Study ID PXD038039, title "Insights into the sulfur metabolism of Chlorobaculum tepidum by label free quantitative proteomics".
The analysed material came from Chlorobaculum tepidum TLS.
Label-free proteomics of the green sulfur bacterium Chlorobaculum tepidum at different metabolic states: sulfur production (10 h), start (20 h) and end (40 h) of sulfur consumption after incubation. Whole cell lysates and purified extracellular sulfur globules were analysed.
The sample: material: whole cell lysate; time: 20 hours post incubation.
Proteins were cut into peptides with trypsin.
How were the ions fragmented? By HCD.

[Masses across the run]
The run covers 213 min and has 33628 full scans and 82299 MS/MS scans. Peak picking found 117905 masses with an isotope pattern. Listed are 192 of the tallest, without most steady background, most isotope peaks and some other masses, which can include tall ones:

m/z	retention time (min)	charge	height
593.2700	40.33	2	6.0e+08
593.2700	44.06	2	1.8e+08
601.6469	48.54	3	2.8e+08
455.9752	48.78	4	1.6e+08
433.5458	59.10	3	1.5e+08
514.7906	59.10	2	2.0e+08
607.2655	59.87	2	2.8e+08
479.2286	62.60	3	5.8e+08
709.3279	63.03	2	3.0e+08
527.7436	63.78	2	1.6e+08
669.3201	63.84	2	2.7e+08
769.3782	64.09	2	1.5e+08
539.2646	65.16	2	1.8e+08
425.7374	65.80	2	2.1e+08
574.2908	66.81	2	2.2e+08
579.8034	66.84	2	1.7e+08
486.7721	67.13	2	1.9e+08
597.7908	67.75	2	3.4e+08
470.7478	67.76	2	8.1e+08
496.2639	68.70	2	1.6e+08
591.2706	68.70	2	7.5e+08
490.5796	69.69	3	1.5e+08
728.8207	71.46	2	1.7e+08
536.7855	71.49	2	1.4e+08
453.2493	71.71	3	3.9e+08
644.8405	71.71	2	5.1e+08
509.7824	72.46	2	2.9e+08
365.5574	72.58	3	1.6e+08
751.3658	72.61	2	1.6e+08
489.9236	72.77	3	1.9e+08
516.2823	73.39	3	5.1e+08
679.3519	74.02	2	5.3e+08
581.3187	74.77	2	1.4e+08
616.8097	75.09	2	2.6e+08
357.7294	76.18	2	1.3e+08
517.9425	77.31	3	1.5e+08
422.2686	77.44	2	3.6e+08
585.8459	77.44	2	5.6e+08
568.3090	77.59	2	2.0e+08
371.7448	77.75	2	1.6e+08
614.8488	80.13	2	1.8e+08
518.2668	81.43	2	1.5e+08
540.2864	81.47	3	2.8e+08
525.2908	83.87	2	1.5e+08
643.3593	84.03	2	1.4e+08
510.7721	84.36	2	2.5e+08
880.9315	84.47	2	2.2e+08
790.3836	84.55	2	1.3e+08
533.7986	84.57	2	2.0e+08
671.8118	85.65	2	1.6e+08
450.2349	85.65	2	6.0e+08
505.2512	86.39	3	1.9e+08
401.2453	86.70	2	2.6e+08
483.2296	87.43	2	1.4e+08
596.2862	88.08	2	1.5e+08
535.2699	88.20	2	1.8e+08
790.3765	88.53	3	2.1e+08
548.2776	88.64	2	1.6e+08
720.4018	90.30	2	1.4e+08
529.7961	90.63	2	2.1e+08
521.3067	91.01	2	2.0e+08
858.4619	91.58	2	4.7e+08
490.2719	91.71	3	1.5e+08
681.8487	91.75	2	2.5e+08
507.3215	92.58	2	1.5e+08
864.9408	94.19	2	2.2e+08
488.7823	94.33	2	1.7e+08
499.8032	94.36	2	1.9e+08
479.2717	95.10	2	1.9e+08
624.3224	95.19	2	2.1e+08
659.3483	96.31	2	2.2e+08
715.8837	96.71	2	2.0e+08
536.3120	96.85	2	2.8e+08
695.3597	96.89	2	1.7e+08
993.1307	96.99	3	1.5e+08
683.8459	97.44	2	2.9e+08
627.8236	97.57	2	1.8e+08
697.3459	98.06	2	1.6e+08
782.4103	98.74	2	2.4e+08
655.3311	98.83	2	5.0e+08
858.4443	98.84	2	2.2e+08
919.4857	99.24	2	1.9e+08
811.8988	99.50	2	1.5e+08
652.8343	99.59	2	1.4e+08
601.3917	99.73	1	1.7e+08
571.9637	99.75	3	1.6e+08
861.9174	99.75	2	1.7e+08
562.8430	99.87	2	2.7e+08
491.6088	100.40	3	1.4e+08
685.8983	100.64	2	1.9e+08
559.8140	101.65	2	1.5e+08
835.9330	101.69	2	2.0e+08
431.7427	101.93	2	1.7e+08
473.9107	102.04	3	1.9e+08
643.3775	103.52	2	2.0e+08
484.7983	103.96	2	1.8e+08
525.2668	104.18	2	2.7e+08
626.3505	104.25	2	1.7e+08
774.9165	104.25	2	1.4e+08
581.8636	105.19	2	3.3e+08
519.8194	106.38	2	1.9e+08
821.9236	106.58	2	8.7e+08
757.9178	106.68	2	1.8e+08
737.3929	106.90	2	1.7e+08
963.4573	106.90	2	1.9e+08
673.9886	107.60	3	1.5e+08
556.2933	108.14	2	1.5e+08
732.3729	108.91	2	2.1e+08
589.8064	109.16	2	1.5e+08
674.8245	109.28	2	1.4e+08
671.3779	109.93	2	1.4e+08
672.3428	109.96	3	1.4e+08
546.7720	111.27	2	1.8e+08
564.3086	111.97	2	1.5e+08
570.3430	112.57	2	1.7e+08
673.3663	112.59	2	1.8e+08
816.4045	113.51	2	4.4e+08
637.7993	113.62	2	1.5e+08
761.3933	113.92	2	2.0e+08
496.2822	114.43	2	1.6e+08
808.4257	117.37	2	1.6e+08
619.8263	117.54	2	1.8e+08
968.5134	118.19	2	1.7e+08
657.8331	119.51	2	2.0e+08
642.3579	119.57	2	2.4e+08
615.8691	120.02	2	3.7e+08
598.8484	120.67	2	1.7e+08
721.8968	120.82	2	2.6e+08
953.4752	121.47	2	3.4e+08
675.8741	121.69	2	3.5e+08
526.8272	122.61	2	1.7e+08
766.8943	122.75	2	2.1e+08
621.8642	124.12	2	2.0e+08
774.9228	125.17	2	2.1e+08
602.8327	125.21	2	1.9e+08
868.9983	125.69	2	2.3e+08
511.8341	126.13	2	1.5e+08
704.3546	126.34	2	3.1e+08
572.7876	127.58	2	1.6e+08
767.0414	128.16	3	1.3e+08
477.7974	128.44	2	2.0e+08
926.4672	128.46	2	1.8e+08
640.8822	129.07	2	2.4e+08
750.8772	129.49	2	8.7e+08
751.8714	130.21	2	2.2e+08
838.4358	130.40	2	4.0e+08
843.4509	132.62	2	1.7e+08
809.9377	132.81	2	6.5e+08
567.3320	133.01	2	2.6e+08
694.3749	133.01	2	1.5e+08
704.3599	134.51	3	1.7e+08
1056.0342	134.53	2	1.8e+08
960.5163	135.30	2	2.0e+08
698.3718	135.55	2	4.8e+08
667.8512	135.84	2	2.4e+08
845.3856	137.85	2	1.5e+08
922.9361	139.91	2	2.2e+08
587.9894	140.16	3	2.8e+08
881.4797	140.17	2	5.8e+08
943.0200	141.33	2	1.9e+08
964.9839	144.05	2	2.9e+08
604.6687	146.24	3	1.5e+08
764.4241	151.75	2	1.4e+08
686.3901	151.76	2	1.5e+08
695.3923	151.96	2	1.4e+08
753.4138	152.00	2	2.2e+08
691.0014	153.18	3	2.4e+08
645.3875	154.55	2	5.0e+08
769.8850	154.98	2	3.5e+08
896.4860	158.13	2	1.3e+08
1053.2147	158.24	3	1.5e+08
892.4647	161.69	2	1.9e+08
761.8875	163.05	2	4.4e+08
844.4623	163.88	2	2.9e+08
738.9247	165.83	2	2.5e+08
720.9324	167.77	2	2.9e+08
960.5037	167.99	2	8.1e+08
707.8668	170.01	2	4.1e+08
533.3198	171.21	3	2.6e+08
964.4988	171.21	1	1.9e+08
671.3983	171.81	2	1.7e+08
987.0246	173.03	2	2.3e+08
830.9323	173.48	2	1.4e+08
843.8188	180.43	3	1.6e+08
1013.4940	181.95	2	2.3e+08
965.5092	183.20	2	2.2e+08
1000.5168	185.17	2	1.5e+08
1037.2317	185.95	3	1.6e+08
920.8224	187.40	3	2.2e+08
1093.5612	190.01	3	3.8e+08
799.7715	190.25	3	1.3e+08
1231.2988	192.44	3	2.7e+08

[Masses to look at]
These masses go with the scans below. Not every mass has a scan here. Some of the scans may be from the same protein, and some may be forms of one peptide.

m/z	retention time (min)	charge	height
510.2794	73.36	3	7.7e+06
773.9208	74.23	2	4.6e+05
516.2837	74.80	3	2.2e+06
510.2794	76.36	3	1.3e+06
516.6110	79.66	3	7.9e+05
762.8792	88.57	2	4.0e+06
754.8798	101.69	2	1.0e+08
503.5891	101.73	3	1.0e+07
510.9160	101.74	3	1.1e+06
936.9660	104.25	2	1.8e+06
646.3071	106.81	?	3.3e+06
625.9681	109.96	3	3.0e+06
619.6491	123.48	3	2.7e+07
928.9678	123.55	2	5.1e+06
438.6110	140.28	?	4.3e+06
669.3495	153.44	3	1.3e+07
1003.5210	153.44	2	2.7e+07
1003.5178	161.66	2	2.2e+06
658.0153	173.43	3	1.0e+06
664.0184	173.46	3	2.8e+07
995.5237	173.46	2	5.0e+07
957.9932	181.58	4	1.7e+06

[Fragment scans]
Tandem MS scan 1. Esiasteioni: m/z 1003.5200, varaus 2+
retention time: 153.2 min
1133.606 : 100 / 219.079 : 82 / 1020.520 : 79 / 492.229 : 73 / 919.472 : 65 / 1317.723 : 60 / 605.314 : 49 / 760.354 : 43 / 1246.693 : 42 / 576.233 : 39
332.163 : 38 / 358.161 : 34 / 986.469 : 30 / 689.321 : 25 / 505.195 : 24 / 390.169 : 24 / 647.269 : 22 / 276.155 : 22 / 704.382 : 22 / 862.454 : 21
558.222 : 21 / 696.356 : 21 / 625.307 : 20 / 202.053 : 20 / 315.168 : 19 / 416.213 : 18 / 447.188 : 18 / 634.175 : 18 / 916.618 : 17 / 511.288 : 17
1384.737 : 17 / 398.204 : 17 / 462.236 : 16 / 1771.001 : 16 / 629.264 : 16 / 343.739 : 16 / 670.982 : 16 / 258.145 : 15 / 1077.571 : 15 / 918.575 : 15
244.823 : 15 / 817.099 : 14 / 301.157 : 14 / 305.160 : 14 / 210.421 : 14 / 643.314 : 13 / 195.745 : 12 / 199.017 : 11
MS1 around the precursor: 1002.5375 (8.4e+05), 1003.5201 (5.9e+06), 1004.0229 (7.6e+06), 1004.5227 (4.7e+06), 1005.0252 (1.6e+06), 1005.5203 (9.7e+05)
Fragment annotation:
1133.61 → y(11)
219.08 → b(2)
1020.52 → y(10)
492.23 → y(4)
919.47 → y(9)
1317.72 → y(13)
605.31 → y(5)
760.35 → b(7)
1246.69 → y(12)
576.23 → b(5)
332.16 → b(3)
358.16 → int LED
689.32 → b(6)
505.20 → int M[Oxidation]LED
390.17 → int M[Oxidation]LE
276.16 → y(2)
704.38 → y(6)
862.45 → y(8)
558.22 → b(5)-H2O
696.36 → b(7)-CH4SO
315.17 → int GGTV
258.15 → y(2)-H2O
Best candidate: AM[Oxidation]LEDIAILTGGTVISEEK
Conf.: secure, 99%
From: Chaperonin GroEL (groEL, Q8KF02)

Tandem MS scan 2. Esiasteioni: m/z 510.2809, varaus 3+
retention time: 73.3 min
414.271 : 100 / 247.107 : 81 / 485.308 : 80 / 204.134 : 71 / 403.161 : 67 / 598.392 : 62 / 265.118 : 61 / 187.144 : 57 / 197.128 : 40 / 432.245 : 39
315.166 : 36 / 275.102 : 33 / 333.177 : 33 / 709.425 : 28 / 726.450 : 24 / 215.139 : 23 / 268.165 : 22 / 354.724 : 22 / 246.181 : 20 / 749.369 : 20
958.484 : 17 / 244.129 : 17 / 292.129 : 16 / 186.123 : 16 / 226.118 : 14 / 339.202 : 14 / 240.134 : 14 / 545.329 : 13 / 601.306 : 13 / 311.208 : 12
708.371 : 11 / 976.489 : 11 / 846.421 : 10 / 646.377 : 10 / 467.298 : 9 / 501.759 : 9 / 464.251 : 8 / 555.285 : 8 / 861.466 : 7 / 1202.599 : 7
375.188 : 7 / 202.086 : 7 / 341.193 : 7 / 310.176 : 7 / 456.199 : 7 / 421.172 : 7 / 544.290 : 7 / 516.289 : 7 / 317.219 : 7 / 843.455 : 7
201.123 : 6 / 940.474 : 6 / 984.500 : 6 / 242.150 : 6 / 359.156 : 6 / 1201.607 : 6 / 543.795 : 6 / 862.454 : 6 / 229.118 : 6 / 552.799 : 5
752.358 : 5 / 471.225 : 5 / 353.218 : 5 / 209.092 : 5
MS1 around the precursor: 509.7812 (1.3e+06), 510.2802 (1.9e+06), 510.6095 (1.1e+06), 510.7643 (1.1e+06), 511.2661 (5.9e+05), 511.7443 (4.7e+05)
Fragment annotation: no assignments
Best candidate: not identified

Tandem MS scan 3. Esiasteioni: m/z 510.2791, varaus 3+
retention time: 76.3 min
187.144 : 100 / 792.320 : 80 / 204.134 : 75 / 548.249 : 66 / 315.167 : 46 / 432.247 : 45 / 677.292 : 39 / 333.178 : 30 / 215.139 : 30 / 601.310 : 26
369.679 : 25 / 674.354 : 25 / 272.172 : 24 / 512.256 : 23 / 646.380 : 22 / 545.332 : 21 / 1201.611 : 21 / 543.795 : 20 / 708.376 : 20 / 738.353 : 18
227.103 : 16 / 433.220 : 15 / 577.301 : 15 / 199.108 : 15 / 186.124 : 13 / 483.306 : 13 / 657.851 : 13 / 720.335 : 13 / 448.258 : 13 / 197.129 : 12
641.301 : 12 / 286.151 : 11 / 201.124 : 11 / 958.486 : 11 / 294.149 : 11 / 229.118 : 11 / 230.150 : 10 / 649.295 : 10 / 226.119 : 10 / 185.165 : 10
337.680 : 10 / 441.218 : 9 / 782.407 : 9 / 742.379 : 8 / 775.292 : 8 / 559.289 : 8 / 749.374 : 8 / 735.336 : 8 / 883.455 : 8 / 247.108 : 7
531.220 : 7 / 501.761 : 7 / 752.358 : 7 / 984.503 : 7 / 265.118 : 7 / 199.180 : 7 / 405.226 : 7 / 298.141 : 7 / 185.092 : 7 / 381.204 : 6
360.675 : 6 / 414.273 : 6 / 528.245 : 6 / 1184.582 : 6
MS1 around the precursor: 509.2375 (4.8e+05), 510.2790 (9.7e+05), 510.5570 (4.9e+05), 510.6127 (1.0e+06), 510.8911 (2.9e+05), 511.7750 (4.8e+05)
Fragment annotation:
187.14 → a(2)
204.13 → y(2)
315.17 → y(3)-H2O
432.25 → y(4)
333.18 → y(3)
215.14 → b(2)
601.31 → y(11)^2
646.38 → y(6)
545.33 → y(5)
1201.61 → y(11)
543.80 → y(10)^2
708.38 → y(13)^2
186.12 → y(2)-H2O
657.85 → y(12)^2
197.13 → b(2)-H2O
201.12 → int ID-CO
958.49 → y(9)
229.12 → int ID
226.12 → int KD[Dehydrated]
782.41 → b(7)
883.46 → b(8)
984.50 → b(9)
1184.58 → y(11)-NH3
Best candidate: ITIDKD[Dehydrated]NTTIVEGK
Conf.: favoured, 70%
Runners-up: ITIDKDNT[Dehydrated]TIVEGK, outside chance, 15%
From: Chaperonin GroEL (groEL, Q8KF02)

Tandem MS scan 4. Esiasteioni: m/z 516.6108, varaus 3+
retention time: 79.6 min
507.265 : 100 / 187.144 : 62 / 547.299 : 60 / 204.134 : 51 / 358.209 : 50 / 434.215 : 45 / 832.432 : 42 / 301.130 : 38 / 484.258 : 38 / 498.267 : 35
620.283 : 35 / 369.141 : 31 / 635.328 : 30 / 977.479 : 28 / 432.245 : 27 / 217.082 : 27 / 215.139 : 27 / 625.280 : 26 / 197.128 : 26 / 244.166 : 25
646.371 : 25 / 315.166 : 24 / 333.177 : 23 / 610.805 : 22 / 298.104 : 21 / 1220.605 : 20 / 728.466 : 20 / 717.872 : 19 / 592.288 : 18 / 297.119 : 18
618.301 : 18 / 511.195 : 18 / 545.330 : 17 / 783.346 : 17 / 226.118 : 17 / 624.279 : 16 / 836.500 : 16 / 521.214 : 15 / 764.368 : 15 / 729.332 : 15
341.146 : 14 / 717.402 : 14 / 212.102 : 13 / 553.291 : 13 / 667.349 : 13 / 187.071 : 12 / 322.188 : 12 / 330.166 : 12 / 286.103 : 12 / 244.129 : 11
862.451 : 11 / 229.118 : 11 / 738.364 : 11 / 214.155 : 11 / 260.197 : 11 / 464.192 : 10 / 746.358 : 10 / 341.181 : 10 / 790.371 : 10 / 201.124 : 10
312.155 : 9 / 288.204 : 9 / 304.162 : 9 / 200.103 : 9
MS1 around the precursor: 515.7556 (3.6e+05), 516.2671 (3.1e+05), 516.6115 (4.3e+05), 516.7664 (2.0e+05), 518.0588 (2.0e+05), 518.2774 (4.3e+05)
Fragment annotation:
187.14 → a(2)
204.13 → y(2)
977.48 → y(9)
432.25 → y(4)
215.14 → b(2)
197.13 → b(2)-H2O
646.37 → y(6)
315.17 → y(3)-H2O
333.18 → y(3)
610.81 → y(11)^2
1220.61 → y(11)
717.87 → y(13)^2
545.33 → y(5)
553.29 → y(10)^2
667.35 → y(12)^2
330.17 → int TID
862.45 → y(8)
312.16 → int TID-H2O
Best candidate: ITIDKDN[Deamidated]TTIVEGK
Conf.: probable, 95%
From: Chaperonin GroEL (groEL, Q8KF02)

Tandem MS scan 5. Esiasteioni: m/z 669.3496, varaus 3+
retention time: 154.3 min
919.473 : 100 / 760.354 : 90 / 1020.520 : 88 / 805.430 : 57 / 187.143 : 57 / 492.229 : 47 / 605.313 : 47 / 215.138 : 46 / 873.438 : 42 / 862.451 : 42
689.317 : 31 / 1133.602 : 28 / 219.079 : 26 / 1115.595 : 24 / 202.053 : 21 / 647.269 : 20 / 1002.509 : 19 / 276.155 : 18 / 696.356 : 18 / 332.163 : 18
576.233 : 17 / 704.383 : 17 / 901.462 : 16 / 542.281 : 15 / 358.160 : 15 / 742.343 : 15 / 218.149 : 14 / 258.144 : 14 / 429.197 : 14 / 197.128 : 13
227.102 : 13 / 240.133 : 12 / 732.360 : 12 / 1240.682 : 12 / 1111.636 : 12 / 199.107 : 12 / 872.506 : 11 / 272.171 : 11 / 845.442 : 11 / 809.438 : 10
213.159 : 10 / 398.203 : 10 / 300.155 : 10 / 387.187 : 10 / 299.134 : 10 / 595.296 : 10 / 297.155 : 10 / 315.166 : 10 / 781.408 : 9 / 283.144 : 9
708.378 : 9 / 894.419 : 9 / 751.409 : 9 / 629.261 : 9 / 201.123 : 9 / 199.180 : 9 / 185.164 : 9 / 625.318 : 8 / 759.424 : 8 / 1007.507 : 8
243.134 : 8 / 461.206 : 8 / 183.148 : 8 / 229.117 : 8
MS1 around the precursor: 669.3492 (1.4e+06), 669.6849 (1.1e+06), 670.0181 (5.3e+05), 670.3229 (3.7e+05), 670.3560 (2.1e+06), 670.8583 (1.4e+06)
The same neutral mass as scan 1, in a different charge state. Recurring here: that scan's y(2), y(4), y(5), y(6), y(8), y(9), y(10) and y(11).
Fragment annotation:
919.47 → y(9)
760.35 → b(7)
1020.52 → y(10)
805.43 → y(7)
187.14 → int LT-CO
492.23 → y(4)
605.31 → y(5)
215.14 → int LT
873.44 → b(8)
862.45 → y(8)
689.32 → b(6)
1133.60 → y(11)
219.08 → b(2)
1115.60 → y(11)-H2O
1002.51 → y(10)-H2O
276.16 → y(2)
696.36 → b(7)-CH4SO
332.16 → b(3)
576.23 → b(5)
704.38 → y(6)
901.46 → y(9)-H2O
358.16 → int LED
742.34 → b(7)-H2O
258.14 → y(2)-H2O
429.20 → int EDIA
197.13 → int LT-H2O
732.36 → a(7)
845.44 → a(8)
809.44 → b(8)-CH4SO
213.16 → int VI
300.16 → int DIA
387.19 → y(3)-H2O
315.17 → int GGTV
201.12 → int TV
185.16 → int VI-CO
625.32 → b(6)-CH4SO
243.13 → int LE
461.21 → b(4)
229.12 → int DI
Best candidate: AM[Oxidation]LEDIAILTGGTVISEEK
Conf.: secure, 99%
From: Chaperonin GroEL (groEL, Q8KF02)

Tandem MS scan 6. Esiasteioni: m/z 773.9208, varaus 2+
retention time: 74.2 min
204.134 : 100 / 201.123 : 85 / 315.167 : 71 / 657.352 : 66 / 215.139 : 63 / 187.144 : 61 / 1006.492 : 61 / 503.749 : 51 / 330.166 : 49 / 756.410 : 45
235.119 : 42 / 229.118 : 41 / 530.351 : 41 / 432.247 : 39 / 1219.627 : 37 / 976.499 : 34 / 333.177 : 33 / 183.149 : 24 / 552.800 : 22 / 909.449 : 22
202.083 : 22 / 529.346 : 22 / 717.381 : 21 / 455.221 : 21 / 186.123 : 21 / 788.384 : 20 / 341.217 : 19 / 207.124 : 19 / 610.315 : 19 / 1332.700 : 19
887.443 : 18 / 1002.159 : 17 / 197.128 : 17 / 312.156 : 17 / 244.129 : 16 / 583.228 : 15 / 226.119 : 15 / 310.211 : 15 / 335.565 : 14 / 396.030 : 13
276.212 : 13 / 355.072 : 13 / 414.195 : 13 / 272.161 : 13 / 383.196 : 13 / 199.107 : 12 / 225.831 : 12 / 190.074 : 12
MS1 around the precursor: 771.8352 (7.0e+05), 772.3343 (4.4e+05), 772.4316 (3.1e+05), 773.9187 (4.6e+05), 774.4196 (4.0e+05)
Compared with scan 4, the neutral mass is about 0.98 Da lighter. Shared peaks include that scan's b(2), y(2), y(3) and y(4). Moved by the same mass, divided by the ion's charge: scan 4's y(9) to 976.50, y(10)^2 to 552.80, y(11) to 1219.63, y(11)^2 to 610.32, y(13)^2 to 717.38.
Fragment annotation:
204.13 → y(2)
315.17 → y(3)-H2O
215.14 → b(2)
187.14 → a(2)
330.17 → int TID
432.25 → y(4)
1219.63 → y(11)
976.50 → y(9)
333.18 → y(3)
552.80 → y(10)^2
717.38 → y(13)^2
186.12 → y(2)-H2O
610.32 → y(11)^2
1332.70 → y(12)
197.13 → b(2)-H2O
312.16 → int TID-H2O
310.21 → b(3)-H2O
Best candidate: ITIDKDNTTIVEGK
Conf.: secure, 99%
From: Chaperonin GroEL (groEL, Q8KF02)

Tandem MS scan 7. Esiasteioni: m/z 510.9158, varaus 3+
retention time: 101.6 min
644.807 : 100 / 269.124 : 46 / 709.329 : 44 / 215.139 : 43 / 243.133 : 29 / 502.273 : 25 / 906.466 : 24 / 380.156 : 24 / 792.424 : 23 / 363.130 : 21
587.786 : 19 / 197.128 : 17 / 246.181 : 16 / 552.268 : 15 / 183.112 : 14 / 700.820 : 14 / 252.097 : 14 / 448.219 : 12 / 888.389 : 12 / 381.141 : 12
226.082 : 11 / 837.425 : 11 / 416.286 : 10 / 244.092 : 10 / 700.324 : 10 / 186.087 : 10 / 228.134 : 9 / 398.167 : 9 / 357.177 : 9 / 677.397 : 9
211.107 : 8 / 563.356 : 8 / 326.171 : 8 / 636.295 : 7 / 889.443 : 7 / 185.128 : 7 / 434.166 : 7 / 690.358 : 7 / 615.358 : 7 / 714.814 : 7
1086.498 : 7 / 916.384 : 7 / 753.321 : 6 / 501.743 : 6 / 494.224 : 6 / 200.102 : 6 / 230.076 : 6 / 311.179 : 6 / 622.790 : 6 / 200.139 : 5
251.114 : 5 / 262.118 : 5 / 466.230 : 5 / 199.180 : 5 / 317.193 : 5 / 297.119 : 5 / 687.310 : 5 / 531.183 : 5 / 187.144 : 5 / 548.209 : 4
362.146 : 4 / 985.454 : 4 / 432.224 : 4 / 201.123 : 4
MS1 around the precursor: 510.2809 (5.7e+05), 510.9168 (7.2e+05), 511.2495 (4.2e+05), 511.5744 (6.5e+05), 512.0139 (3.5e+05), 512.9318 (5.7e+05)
Fragment annotation: no assignments
Best candidate: unassigned

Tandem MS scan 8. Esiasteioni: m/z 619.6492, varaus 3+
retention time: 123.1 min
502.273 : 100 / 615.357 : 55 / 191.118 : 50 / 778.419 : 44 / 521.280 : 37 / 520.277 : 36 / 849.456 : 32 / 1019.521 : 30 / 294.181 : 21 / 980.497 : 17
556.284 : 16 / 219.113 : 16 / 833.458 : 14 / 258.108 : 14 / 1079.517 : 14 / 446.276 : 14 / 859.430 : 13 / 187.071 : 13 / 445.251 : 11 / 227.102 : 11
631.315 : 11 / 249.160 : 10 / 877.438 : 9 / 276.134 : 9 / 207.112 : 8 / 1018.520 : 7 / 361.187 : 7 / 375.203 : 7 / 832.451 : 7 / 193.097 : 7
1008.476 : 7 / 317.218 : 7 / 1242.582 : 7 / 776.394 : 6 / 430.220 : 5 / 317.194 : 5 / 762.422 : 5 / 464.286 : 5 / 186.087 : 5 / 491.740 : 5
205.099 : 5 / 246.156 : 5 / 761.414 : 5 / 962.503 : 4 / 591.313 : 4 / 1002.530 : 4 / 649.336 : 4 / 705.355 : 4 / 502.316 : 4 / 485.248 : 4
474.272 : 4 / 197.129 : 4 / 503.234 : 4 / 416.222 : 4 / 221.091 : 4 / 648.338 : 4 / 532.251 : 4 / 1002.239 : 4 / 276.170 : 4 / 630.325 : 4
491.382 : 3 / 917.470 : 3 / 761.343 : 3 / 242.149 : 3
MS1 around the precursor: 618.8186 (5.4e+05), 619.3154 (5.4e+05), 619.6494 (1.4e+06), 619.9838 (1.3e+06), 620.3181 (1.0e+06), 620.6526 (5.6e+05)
Fragment annotation:
502.27 → y(5)
615.36 → y(6)
778.42 → y(7)
849.46 → y(8)
980.50 → y(9)
1079.52 → b(10)
859.43 → b(8)-H2O
445.25 → y(4)
877.44 → b(8)
193.10 → a(2)
1008.48 → b(9)
1242.58 → b(11)
776.39 → b(7)
430.22 → b(8)-H2O^2
317.19 → y(3)
186.09 → int NA
246.16 → y(2)
591.31 → b(5)
705.36 → b(6)
485.25 → y(5)-NH3
221.09 → b(2)
Best candidate: GYKLENATMAYLGQAAR
Conf.: secure, 99%
From: Chaperonin GroEL (groEL, Q8KF02)

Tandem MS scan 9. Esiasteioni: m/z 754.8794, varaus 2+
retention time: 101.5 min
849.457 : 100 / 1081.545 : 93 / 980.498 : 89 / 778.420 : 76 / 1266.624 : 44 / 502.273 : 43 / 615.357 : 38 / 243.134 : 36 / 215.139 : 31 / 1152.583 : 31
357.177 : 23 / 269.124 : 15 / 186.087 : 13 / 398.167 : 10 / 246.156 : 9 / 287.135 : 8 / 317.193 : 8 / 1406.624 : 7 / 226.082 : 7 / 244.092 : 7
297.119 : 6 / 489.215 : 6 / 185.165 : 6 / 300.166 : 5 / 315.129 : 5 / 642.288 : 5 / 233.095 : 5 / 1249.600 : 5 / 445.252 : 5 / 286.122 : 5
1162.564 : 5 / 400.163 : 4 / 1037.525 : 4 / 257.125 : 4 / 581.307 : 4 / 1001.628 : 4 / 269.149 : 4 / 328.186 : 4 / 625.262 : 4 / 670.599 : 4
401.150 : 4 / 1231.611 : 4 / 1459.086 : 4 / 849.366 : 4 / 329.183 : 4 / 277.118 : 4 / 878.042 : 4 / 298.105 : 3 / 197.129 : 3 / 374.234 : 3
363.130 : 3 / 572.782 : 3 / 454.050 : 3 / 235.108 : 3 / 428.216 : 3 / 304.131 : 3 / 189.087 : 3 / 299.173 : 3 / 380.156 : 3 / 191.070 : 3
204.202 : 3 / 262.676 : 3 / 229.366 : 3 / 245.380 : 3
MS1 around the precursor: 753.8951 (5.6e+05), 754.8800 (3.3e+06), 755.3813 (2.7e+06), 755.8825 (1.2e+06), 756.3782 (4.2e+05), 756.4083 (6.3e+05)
Compared with scan 8, this peptide measures about 348.18 Da lighter. Shared peaks include scan 8's y(2), y(3), y(4), y(5), y(6), y(7), y(8) and y(9). Shifted by that mass: that scan's b(5) to 243.13 (b(2) here), b(6) to 357.18 (b(3) here), b(7) to 428.22 (b(4) here).
Fragment annotation:
849.46 → y(8)
1081.55 → y(10)
980.50 → y(9)
778.42 → y(7)
1266.62 → y(12)
502.27 → y(5)
615.36 → y(6)
243.13 → b(2)
215.14 → a(2)
1152.58 → y(11)
357.18 → b(3)
269.12 → int NAT-H2O
186.09 → int NA
246.16 → y(2)
287.14 → int NAT
317.19 → y(3)
226.08 → int EN-H2O
244.09 → int EN
297.12 → int ENA-H2O
300.17 → y(3)-NH3
315.13 → int ENA
642.29 → b(6)-H2O
233.10 → int TM
1249.60 → y(12)-NH3
445.25 → y(4)
286.12 → int ATM-H2O
257.13 → int GQA
329.18 → a(3)
235.11 → int AY
428.22 → b(4)
304.13 → int ATM
299.17 → int LGQ
Best candidate: LENATMAYLGQAAR
Conf.: secure, 99%
From: Chaperonin GroEL (groEL, Q8KF02)

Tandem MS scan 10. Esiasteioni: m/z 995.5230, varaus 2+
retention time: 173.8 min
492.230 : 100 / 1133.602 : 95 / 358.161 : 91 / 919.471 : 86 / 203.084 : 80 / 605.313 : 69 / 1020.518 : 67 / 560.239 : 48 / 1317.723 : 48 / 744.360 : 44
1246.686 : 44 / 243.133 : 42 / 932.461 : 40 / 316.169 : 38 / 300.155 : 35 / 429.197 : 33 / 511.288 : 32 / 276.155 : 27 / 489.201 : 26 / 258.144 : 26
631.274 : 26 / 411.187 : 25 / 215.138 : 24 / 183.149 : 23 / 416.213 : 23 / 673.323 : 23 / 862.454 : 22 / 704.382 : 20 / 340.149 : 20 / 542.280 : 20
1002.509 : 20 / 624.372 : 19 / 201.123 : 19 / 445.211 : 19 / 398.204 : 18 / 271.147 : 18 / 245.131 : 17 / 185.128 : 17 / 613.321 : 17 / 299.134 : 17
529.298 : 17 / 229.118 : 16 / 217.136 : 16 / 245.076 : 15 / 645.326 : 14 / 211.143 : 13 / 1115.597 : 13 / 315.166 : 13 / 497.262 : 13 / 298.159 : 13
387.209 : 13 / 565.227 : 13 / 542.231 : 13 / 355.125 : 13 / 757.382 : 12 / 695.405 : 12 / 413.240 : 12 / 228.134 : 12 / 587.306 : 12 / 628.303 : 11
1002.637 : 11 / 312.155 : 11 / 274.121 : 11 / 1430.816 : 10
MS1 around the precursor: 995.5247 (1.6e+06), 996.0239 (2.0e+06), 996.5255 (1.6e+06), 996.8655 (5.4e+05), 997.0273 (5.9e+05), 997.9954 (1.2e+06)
Relative to scan 1, this peptide measures about 15.99 Da lighter. Shared peaks include that scan's y(5), y(6), y(8), y(9), y(10), y(11), y(12) and y(13). Moved by the same mass: scan 1's b(2) to 203.08, b(3) to 316.17, b(5) to 560.24, b(6) to 673.32, b(7) to 744.36.
Fragment annotation:
492.23 → y(4)
1133.60 → y(11)
358.16 → int LED
919.47 → y(9)
203.08 → b(2)
605.31 → y(5)
1020.52 → y(10)
560.24 → b(5)
1317.72 → y(13)
744.36 → b(7)
1246.69 → y(12)
243.13 → int LE
316.17 → b(3)
300.16 → int DIA
429.20 → int EDIA
276.16 → y(2)
489.20 → int MLED
258.14 → y(2)-H2O
215.14 → int LT
673.32 → b(6)
862.45 → y(8)
704.38 → y(6)
340.15 → int LED-H2O
1002.51 → y(10)-H2O
201.12 → int TV
445.21 → b(4)
245.13 → int ML
185.13 → int IA
229.12 → int DI
217.14 → int ML-CO
245.08 → int ED
645.33 → a(6)
1115.60 → y(11)-H2O
315.17 → int GGTV
298.16 → b(3)-H2O
542.23 → b(5)-H2O
413.24 → int DIAI
587.31 → y(5)-H2O
1430.82 → y(14)
Best candidate: AMLEDIAILTGGTVISEEK
Conf.: secure, 99%
From: Chaperonin GroEL (groEL, Q8KF02)

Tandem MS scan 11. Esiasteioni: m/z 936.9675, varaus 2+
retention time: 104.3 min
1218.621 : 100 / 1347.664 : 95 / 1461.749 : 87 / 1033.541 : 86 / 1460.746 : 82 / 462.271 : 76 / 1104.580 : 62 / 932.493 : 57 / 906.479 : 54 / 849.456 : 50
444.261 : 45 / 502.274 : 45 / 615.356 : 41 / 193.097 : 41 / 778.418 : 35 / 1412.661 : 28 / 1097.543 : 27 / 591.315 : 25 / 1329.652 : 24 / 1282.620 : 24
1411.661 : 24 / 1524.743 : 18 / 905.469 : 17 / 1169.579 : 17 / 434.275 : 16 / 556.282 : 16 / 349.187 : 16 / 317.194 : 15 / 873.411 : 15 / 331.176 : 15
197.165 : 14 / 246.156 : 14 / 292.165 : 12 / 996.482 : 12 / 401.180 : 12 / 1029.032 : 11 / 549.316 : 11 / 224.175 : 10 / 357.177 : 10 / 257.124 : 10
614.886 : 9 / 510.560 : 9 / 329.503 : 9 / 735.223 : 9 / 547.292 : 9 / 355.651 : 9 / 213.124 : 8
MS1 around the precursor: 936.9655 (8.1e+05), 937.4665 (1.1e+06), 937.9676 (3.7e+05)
Compared with scan 8, this peptide measures about 15.99 Da heavier. The peaks in common include scan 8's b(5), y(2), y(3), y(5), y(6), y(7) and y(8). Shifted by that mass: that scan's y(9) to 996.48.
Fragment annotation:
1218.62 → y(12)-CH4SO
1347.66 → y(13)-CH4SO
1461.75 → y(14)-CH4SO iso1
1033.54 → y(10)-CH4SO
1460.75 → y(14)-CH4SO
462.27 → b(4)
1104.58 → y(11)-CH4SO
932.49 → y(9)-CH4SO
849.46 → y(8)
444.26 → b(4)-H2O
502.27 → y(5)
615.36 → y(6)
193.10 → a(2)
778.42 → y(7)
1412.66 → y(13) iso1
1097.54 → y(10)
591.32 → b(5)
1282.62 → y(12)
1411.66 → y(13)
1524.74 → y(14)
434.28 → a(4)
349.19 → b(3)
317.19 → y(3)
331.18 → b(3)-H2O
246.16 → y(2)
996.48 → y(9)
357.18 → int LEN
257.12 → int GQA
Best candidate: GYKLENATM[Oxidation]AYLGQAAR
Conf.: secure, 99%
From: Chaperonin GroEL (groEL, Q8KF02)

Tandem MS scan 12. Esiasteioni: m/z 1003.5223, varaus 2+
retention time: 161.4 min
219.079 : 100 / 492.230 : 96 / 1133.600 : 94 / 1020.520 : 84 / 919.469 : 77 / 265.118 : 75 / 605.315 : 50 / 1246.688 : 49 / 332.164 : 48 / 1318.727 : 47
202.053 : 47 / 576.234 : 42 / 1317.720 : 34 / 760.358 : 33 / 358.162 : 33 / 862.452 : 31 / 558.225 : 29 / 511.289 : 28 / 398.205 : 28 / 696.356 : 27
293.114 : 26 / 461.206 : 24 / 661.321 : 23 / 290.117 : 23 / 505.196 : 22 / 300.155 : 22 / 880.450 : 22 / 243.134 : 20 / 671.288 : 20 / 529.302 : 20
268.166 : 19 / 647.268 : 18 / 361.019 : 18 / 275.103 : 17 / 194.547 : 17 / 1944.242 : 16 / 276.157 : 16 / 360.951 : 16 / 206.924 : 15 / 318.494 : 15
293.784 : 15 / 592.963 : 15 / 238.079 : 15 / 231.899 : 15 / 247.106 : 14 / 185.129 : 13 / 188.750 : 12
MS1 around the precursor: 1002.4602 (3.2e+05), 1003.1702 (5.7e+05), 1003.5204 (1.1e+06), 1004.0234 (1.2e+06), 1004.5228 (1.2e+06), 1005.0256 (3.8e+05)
The same neutral mass as scan 5, at another charge, but 7 min later. The peaks in common include that scan's b(7), y(2), y(4), y(5), y(8), y(9), y(10) and y(11).
Fragment annotation:
219.08 → b(2)
492.23 → y(4)
1133.60 → y(11)
1020.52 → y(10)
919.47 → y(9)
605.32 → y(5)
1246.69 → y(12)
332.16 → b(3)
1318.73 → y(13) iso1
576.23 → b(5)
1317.72 → y(13)
760.36 → b(7)
358.16 → int LED
862.45 → y(8)
558.23 → b(5)-H2O
696.36 → b(7)-CH4SO
461.21 → b(4)
505.20 → int M[Oxidation]LED
300.16 → int DIA
243.13 → int LE
268.17 → b(3)-CH4SO
276.16 → y(2)
185.13 → int IA
Best candidate: AM[Oxidation]LEDIAILTGGTVISEEK
Conf.: secure, 99%
From: Chaperonin GroEL (groEL, Q8KF02)

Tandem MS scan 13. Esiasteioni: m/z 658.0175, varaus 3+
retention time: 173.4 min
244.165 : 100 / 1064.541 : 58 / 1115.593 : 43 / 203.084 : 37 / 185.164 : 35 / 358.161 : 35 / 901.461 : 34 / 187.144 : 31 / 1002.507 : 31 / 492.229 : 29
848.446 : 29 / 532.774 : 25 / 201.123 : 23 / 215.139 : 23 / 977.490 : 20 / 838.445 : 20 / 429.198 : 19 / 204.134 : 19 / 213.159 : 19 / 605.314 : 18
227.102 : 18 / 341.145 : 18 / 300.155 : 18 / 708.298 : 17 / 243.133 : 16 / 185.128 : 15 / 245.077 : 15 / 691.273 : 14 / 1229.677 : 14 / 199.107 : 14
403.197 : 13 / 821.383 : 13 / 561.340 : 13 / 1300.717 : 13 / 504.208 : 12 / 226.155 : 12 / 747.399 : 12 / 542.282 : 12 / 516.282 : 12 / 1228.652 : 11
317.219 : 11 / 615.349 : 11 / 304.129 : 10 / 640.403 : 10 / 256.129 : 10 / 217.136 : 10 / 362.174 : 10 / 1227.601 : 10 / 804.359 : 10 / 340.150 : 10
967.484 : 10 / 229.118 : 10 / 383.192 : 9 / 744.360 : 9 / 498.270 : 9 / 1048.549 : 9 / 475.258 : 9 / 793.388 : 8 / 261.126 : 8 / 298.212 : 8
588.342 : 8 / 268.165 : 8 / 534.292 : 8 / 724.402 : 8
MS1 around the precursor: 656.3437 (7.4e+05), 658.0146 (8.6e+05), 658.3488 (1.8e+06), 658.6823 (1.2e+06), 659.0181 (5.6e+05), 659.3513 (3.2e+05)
Fragment annotation:
1115.59 → y(11)
203.08 → b(2)
901.46 → y(9)
1002.51 → y(10)
492.23 → y(4)
605.31 → y(5)
744.36 → b(7)
Best candidate: AMLEDIAILTGGT[Dehydrated]VISEEK
Conf.: outside chance, 35%
From: Chaperonin GroEL (groEL, Q8KF02), if the peptide is right

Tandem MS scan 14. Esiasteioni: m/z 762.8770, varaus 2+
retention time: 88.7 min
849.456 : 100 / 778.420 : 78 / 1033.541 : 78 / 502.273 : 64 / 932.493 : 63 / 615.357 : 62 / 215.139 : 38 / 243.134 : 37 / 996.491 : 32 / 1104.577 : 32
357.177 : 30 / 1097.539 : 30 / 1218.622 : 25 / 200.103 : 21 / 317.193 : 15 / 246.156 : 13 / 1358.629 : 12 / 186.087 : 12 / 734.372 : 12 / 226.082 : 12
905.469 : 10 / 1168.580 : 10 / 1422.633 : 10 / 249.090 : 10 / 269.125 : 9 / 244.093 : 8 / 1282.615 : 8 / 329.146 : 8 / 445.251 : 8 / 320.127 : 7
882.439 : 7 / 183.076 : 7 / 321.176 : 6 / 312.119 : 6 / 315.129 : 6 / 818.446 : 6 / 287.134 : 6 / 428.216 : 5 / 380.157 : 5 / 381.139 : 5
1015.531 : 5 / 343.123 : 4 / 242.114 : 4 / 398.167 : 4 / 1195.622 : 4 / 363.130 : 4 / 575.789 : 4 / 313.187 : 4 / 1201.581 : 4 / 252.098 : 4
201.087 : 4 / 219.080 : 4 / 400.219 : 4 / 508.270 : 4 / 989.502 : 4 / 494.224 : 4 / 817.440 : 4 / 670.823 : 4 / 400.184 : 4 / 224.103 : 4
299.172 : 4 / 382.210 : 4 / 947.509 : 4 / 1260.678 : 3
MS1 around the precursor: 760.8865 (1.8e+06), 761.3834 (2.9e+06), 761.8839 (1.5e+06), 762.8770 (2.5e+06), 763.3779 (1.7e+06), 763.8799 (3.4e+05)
Compared with scan 9, the neutral mass is about 16.00 Da heavier. Shared peaks include that scan's b(4), y(2), y(3), y(4), y(5), y(6), y(7) and y(8). Shifted by that mass: that scan's y(9) to 996.49, y(10) to 1097.54, y(11) to 1168.58, y(12) to 1282.62.
Fragment annotation:
849.46 → y(8)
778.42 → y(7)
1033.54 → y(10)-CH4SO
502.27 → y(5)
932.49 → y(9)-CH4SO
615.36 → y(6)
215.14 → a(2)
243.13 → b(2)
996.49 → y(9)
1104.58 → y(11)-CH4SO
357.18 → b(3)
1097.54 → y(10)
1218.62 → y(12)-CH4SO
317.19 → y(3)
246.16 → y(2)
186.09 → int NA
226.08 → int EN-H2O
1168.58 → y(11)
249.09 → int TM[Oxidation]
269.13 → int NAT-H2O
244.09 → int EN
1282.62 → y(12)
445.25 → y(4)
320.13 → int ATM[Oxidation]
315.13 → int ENA
287.13 → int NAT
428.22 → b(4)
575.79 → y(11)-H2O^2
219.08 → int M[Oxidation]A
400.22 → a(4)
299.17 → int LGQ
Best candidate: LENATM[Oxidation]AYLGQAAR
Conf.: secure, 99%
From: Chaperonin GroEL (groEL, Q8KF02)
Probably mixed in: AQEALQAASM[Oxidation]LASSK, 2+, precursor 761.38. Ions: b(2) 200.10, y(3) 321.18, b(3) 329.15, b(4) 400.18, b(12) 1201.58

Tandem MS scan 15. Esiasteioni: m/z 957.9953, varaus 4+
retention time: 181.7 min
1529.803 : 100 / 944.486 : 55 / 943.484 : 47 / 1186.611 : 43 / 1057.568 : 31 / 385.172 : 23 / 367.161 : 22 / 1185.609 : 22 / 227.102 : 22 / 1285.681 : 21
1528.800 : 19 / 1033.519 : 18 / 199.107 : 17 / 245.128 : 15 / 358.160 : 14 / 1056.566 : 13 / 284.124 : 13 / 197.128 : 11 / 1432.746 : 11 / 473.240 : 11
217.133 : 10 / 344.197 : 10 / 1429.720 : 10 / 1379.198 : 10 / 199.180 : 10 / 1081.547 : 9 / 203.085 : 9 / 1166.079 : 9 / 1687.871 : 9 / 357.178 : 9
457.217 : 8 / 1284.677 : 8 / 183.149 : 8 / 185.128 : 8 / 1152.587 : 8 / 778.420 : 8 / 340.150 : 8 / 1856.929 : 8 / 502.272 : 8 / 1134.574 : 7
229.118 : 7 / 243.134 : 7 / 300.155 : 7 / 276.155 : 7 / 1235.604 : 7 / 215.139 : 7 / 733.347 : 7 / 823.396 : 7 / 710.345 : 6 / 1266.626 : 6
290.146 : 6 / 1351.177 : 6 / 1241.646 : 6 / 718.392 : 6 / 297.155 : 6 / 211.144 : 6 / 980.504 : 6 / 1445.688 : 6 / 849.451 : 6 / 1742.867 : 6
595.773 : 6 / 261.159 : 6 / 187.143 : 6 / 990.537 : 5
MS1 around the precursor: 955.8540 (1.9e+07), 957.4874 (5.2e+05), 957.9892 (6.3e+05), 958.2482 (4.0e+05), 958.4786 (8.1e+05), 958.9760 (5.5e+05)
Fragment annotation:
1186.61 → b(12) iso1
1185.61 → b(12)
1429.72 → y(27)^2
1379.20 → y(26)^2
1081.55 → y(10)
203.09 → b(2)
1152.59 → y(11)
778.42 → y(7)
1856.93 → y(17)
502.27 → y(5)
1134.57 → y(11)-H2O
1266.63 → y(12)
980.50 → y(9)
849.45 → y(8)
Best candidate: AMLEDIAILTGGTVISEEKGYKLENATMAYLGQAAR picked at isotope +1
Conf.: probable, 90%
From: Chaperonin GroEL (groEL, Q8KF02)

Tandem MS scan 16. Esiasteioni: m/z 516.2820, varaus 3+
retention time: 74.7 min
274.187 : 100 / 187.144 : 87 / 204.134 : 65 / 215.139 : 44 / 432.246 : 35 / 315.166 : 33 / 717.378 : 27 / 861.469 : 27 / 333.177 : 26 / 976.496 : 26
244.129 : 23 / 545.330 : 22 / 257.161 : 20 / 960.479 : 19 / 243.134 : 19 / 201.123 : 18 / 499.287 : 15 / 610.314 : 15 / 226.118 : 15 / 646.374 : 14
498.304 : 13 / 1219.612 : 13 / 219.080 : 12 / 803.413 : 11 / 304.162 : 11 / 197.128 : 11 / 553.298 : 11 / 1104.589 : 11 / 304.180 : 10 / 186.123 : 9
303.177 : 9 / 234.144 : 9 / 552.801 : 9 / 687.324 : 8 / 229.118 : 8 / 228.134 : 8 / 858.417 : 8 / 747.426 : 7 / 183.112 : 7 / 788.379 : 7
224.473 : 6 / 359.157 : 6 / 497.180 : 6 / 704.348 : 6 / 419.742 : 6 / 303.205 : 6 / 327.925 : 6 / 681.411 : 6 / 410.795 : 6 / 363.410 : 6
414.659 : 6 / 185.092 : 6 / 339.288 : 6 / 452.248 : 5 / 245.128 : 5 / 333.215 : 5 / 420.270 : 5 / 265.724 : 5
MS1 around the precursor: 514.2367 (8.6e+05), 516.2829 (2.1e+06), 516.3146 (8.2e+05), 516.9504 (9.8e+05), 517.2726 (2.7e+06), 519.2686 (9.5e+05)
The same neutral mass as scan 6, at another charge. Recurring here: that scan's y(2), y(3), y(4), y(9), y(10)^2, y(11), y(11)^2 and y(13)^2.
Fragment annotation:
187.14 → a(2)
204.13 → y(2)
215.14 → b(2)
432.25 → y(4)
315.17 → y(3)-H2O
717.38 → y(13)^2
861.47 → y(8)
333.18 → y(3)
976.50 → y(9)
244.13 → int DK
545.33 → y(5)
201.12 → int ID-CO
610.31 → y(11)^2
646.37 → y(6)
1219.61 → y(11)
197.13 → b(2)-H2O
553.30 → y(10)^2 iso1
1104.59 → y(10)
186.12 → y(2)-H2O
552.80 → y(10)^2
229.12 → int ID
747.43 → y(7)
359.16 → int DKD
Best candidate: ITIDKDNTTIVEGK
Conf.: secure, 99%
From: Chaperonin GroEL (groEL, Q8KF02)

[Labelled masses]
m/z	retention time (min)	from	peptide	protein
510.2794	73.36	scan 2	unassigned	-
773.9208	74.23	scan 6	ITIDKDNTTIVEGK	groEL
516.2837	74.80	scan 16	ITIDKDNTTIVEGK	groEL
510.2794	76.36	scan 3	ITIDKD[Dehydrated]NTTIVEGK (site uncertain)	groEL
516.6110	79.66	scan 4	ITIDKDN[Deamidated]TTIVEGK	groEL
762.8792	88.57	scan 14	LENATM[Oxidation]AYLGQAAR	groEL
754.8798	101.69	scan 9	LENATMAYLGQAAR	groEL
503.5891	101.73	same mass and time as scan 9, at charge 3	LENATMAYLGQAAR	groEL
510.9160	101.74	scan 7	unassigned	-
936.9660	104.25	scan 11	GYKLENATM[Oxidation]AYLGQAAR	groEL
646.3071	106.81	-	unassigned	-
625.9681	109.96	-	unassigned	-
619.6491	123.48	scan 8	GYKLENATMAYLGQAAR	groEL
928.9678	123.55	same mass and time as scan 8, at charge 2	GYKLENATMAYLGQAAR	groEL
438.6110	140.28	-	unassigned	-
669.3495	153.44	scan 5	AM[Oxidation]LEDIAILTGGTVISEEK	groEL
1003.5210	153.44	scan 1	AM[Oxidation]LEDIAILTGGTVISEEK	groEL
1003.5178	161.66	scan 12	AM[Oxidation]LEDIAILTGGTVISEEK	groEL
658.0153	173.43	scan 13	AMLEDIAILTGGT[Dehydrated]VISEEK (only a guess)	groEL, if the peptide is right
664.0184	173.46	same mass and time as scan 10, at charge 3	AMLEDIAILTGGTVISEEK	groEL
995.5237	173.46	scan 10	AMLEDIAILTGGTVISEEK	groEL
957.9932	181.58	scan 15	AMLEDIAILTGGTVISEEKGYKLENATMAYLGQAAR picked at isotope +1	groEL

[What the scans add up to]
- Scans 1, 3, 4, 5, 6, 8, 9, 10, 11, 12, 14, 15 and 16: 5 peptides of Chaperonin GroEL (groEL, Q8KF02). These scans cover residues 287-336 of its 545 residues. Scan 13 may belong here too.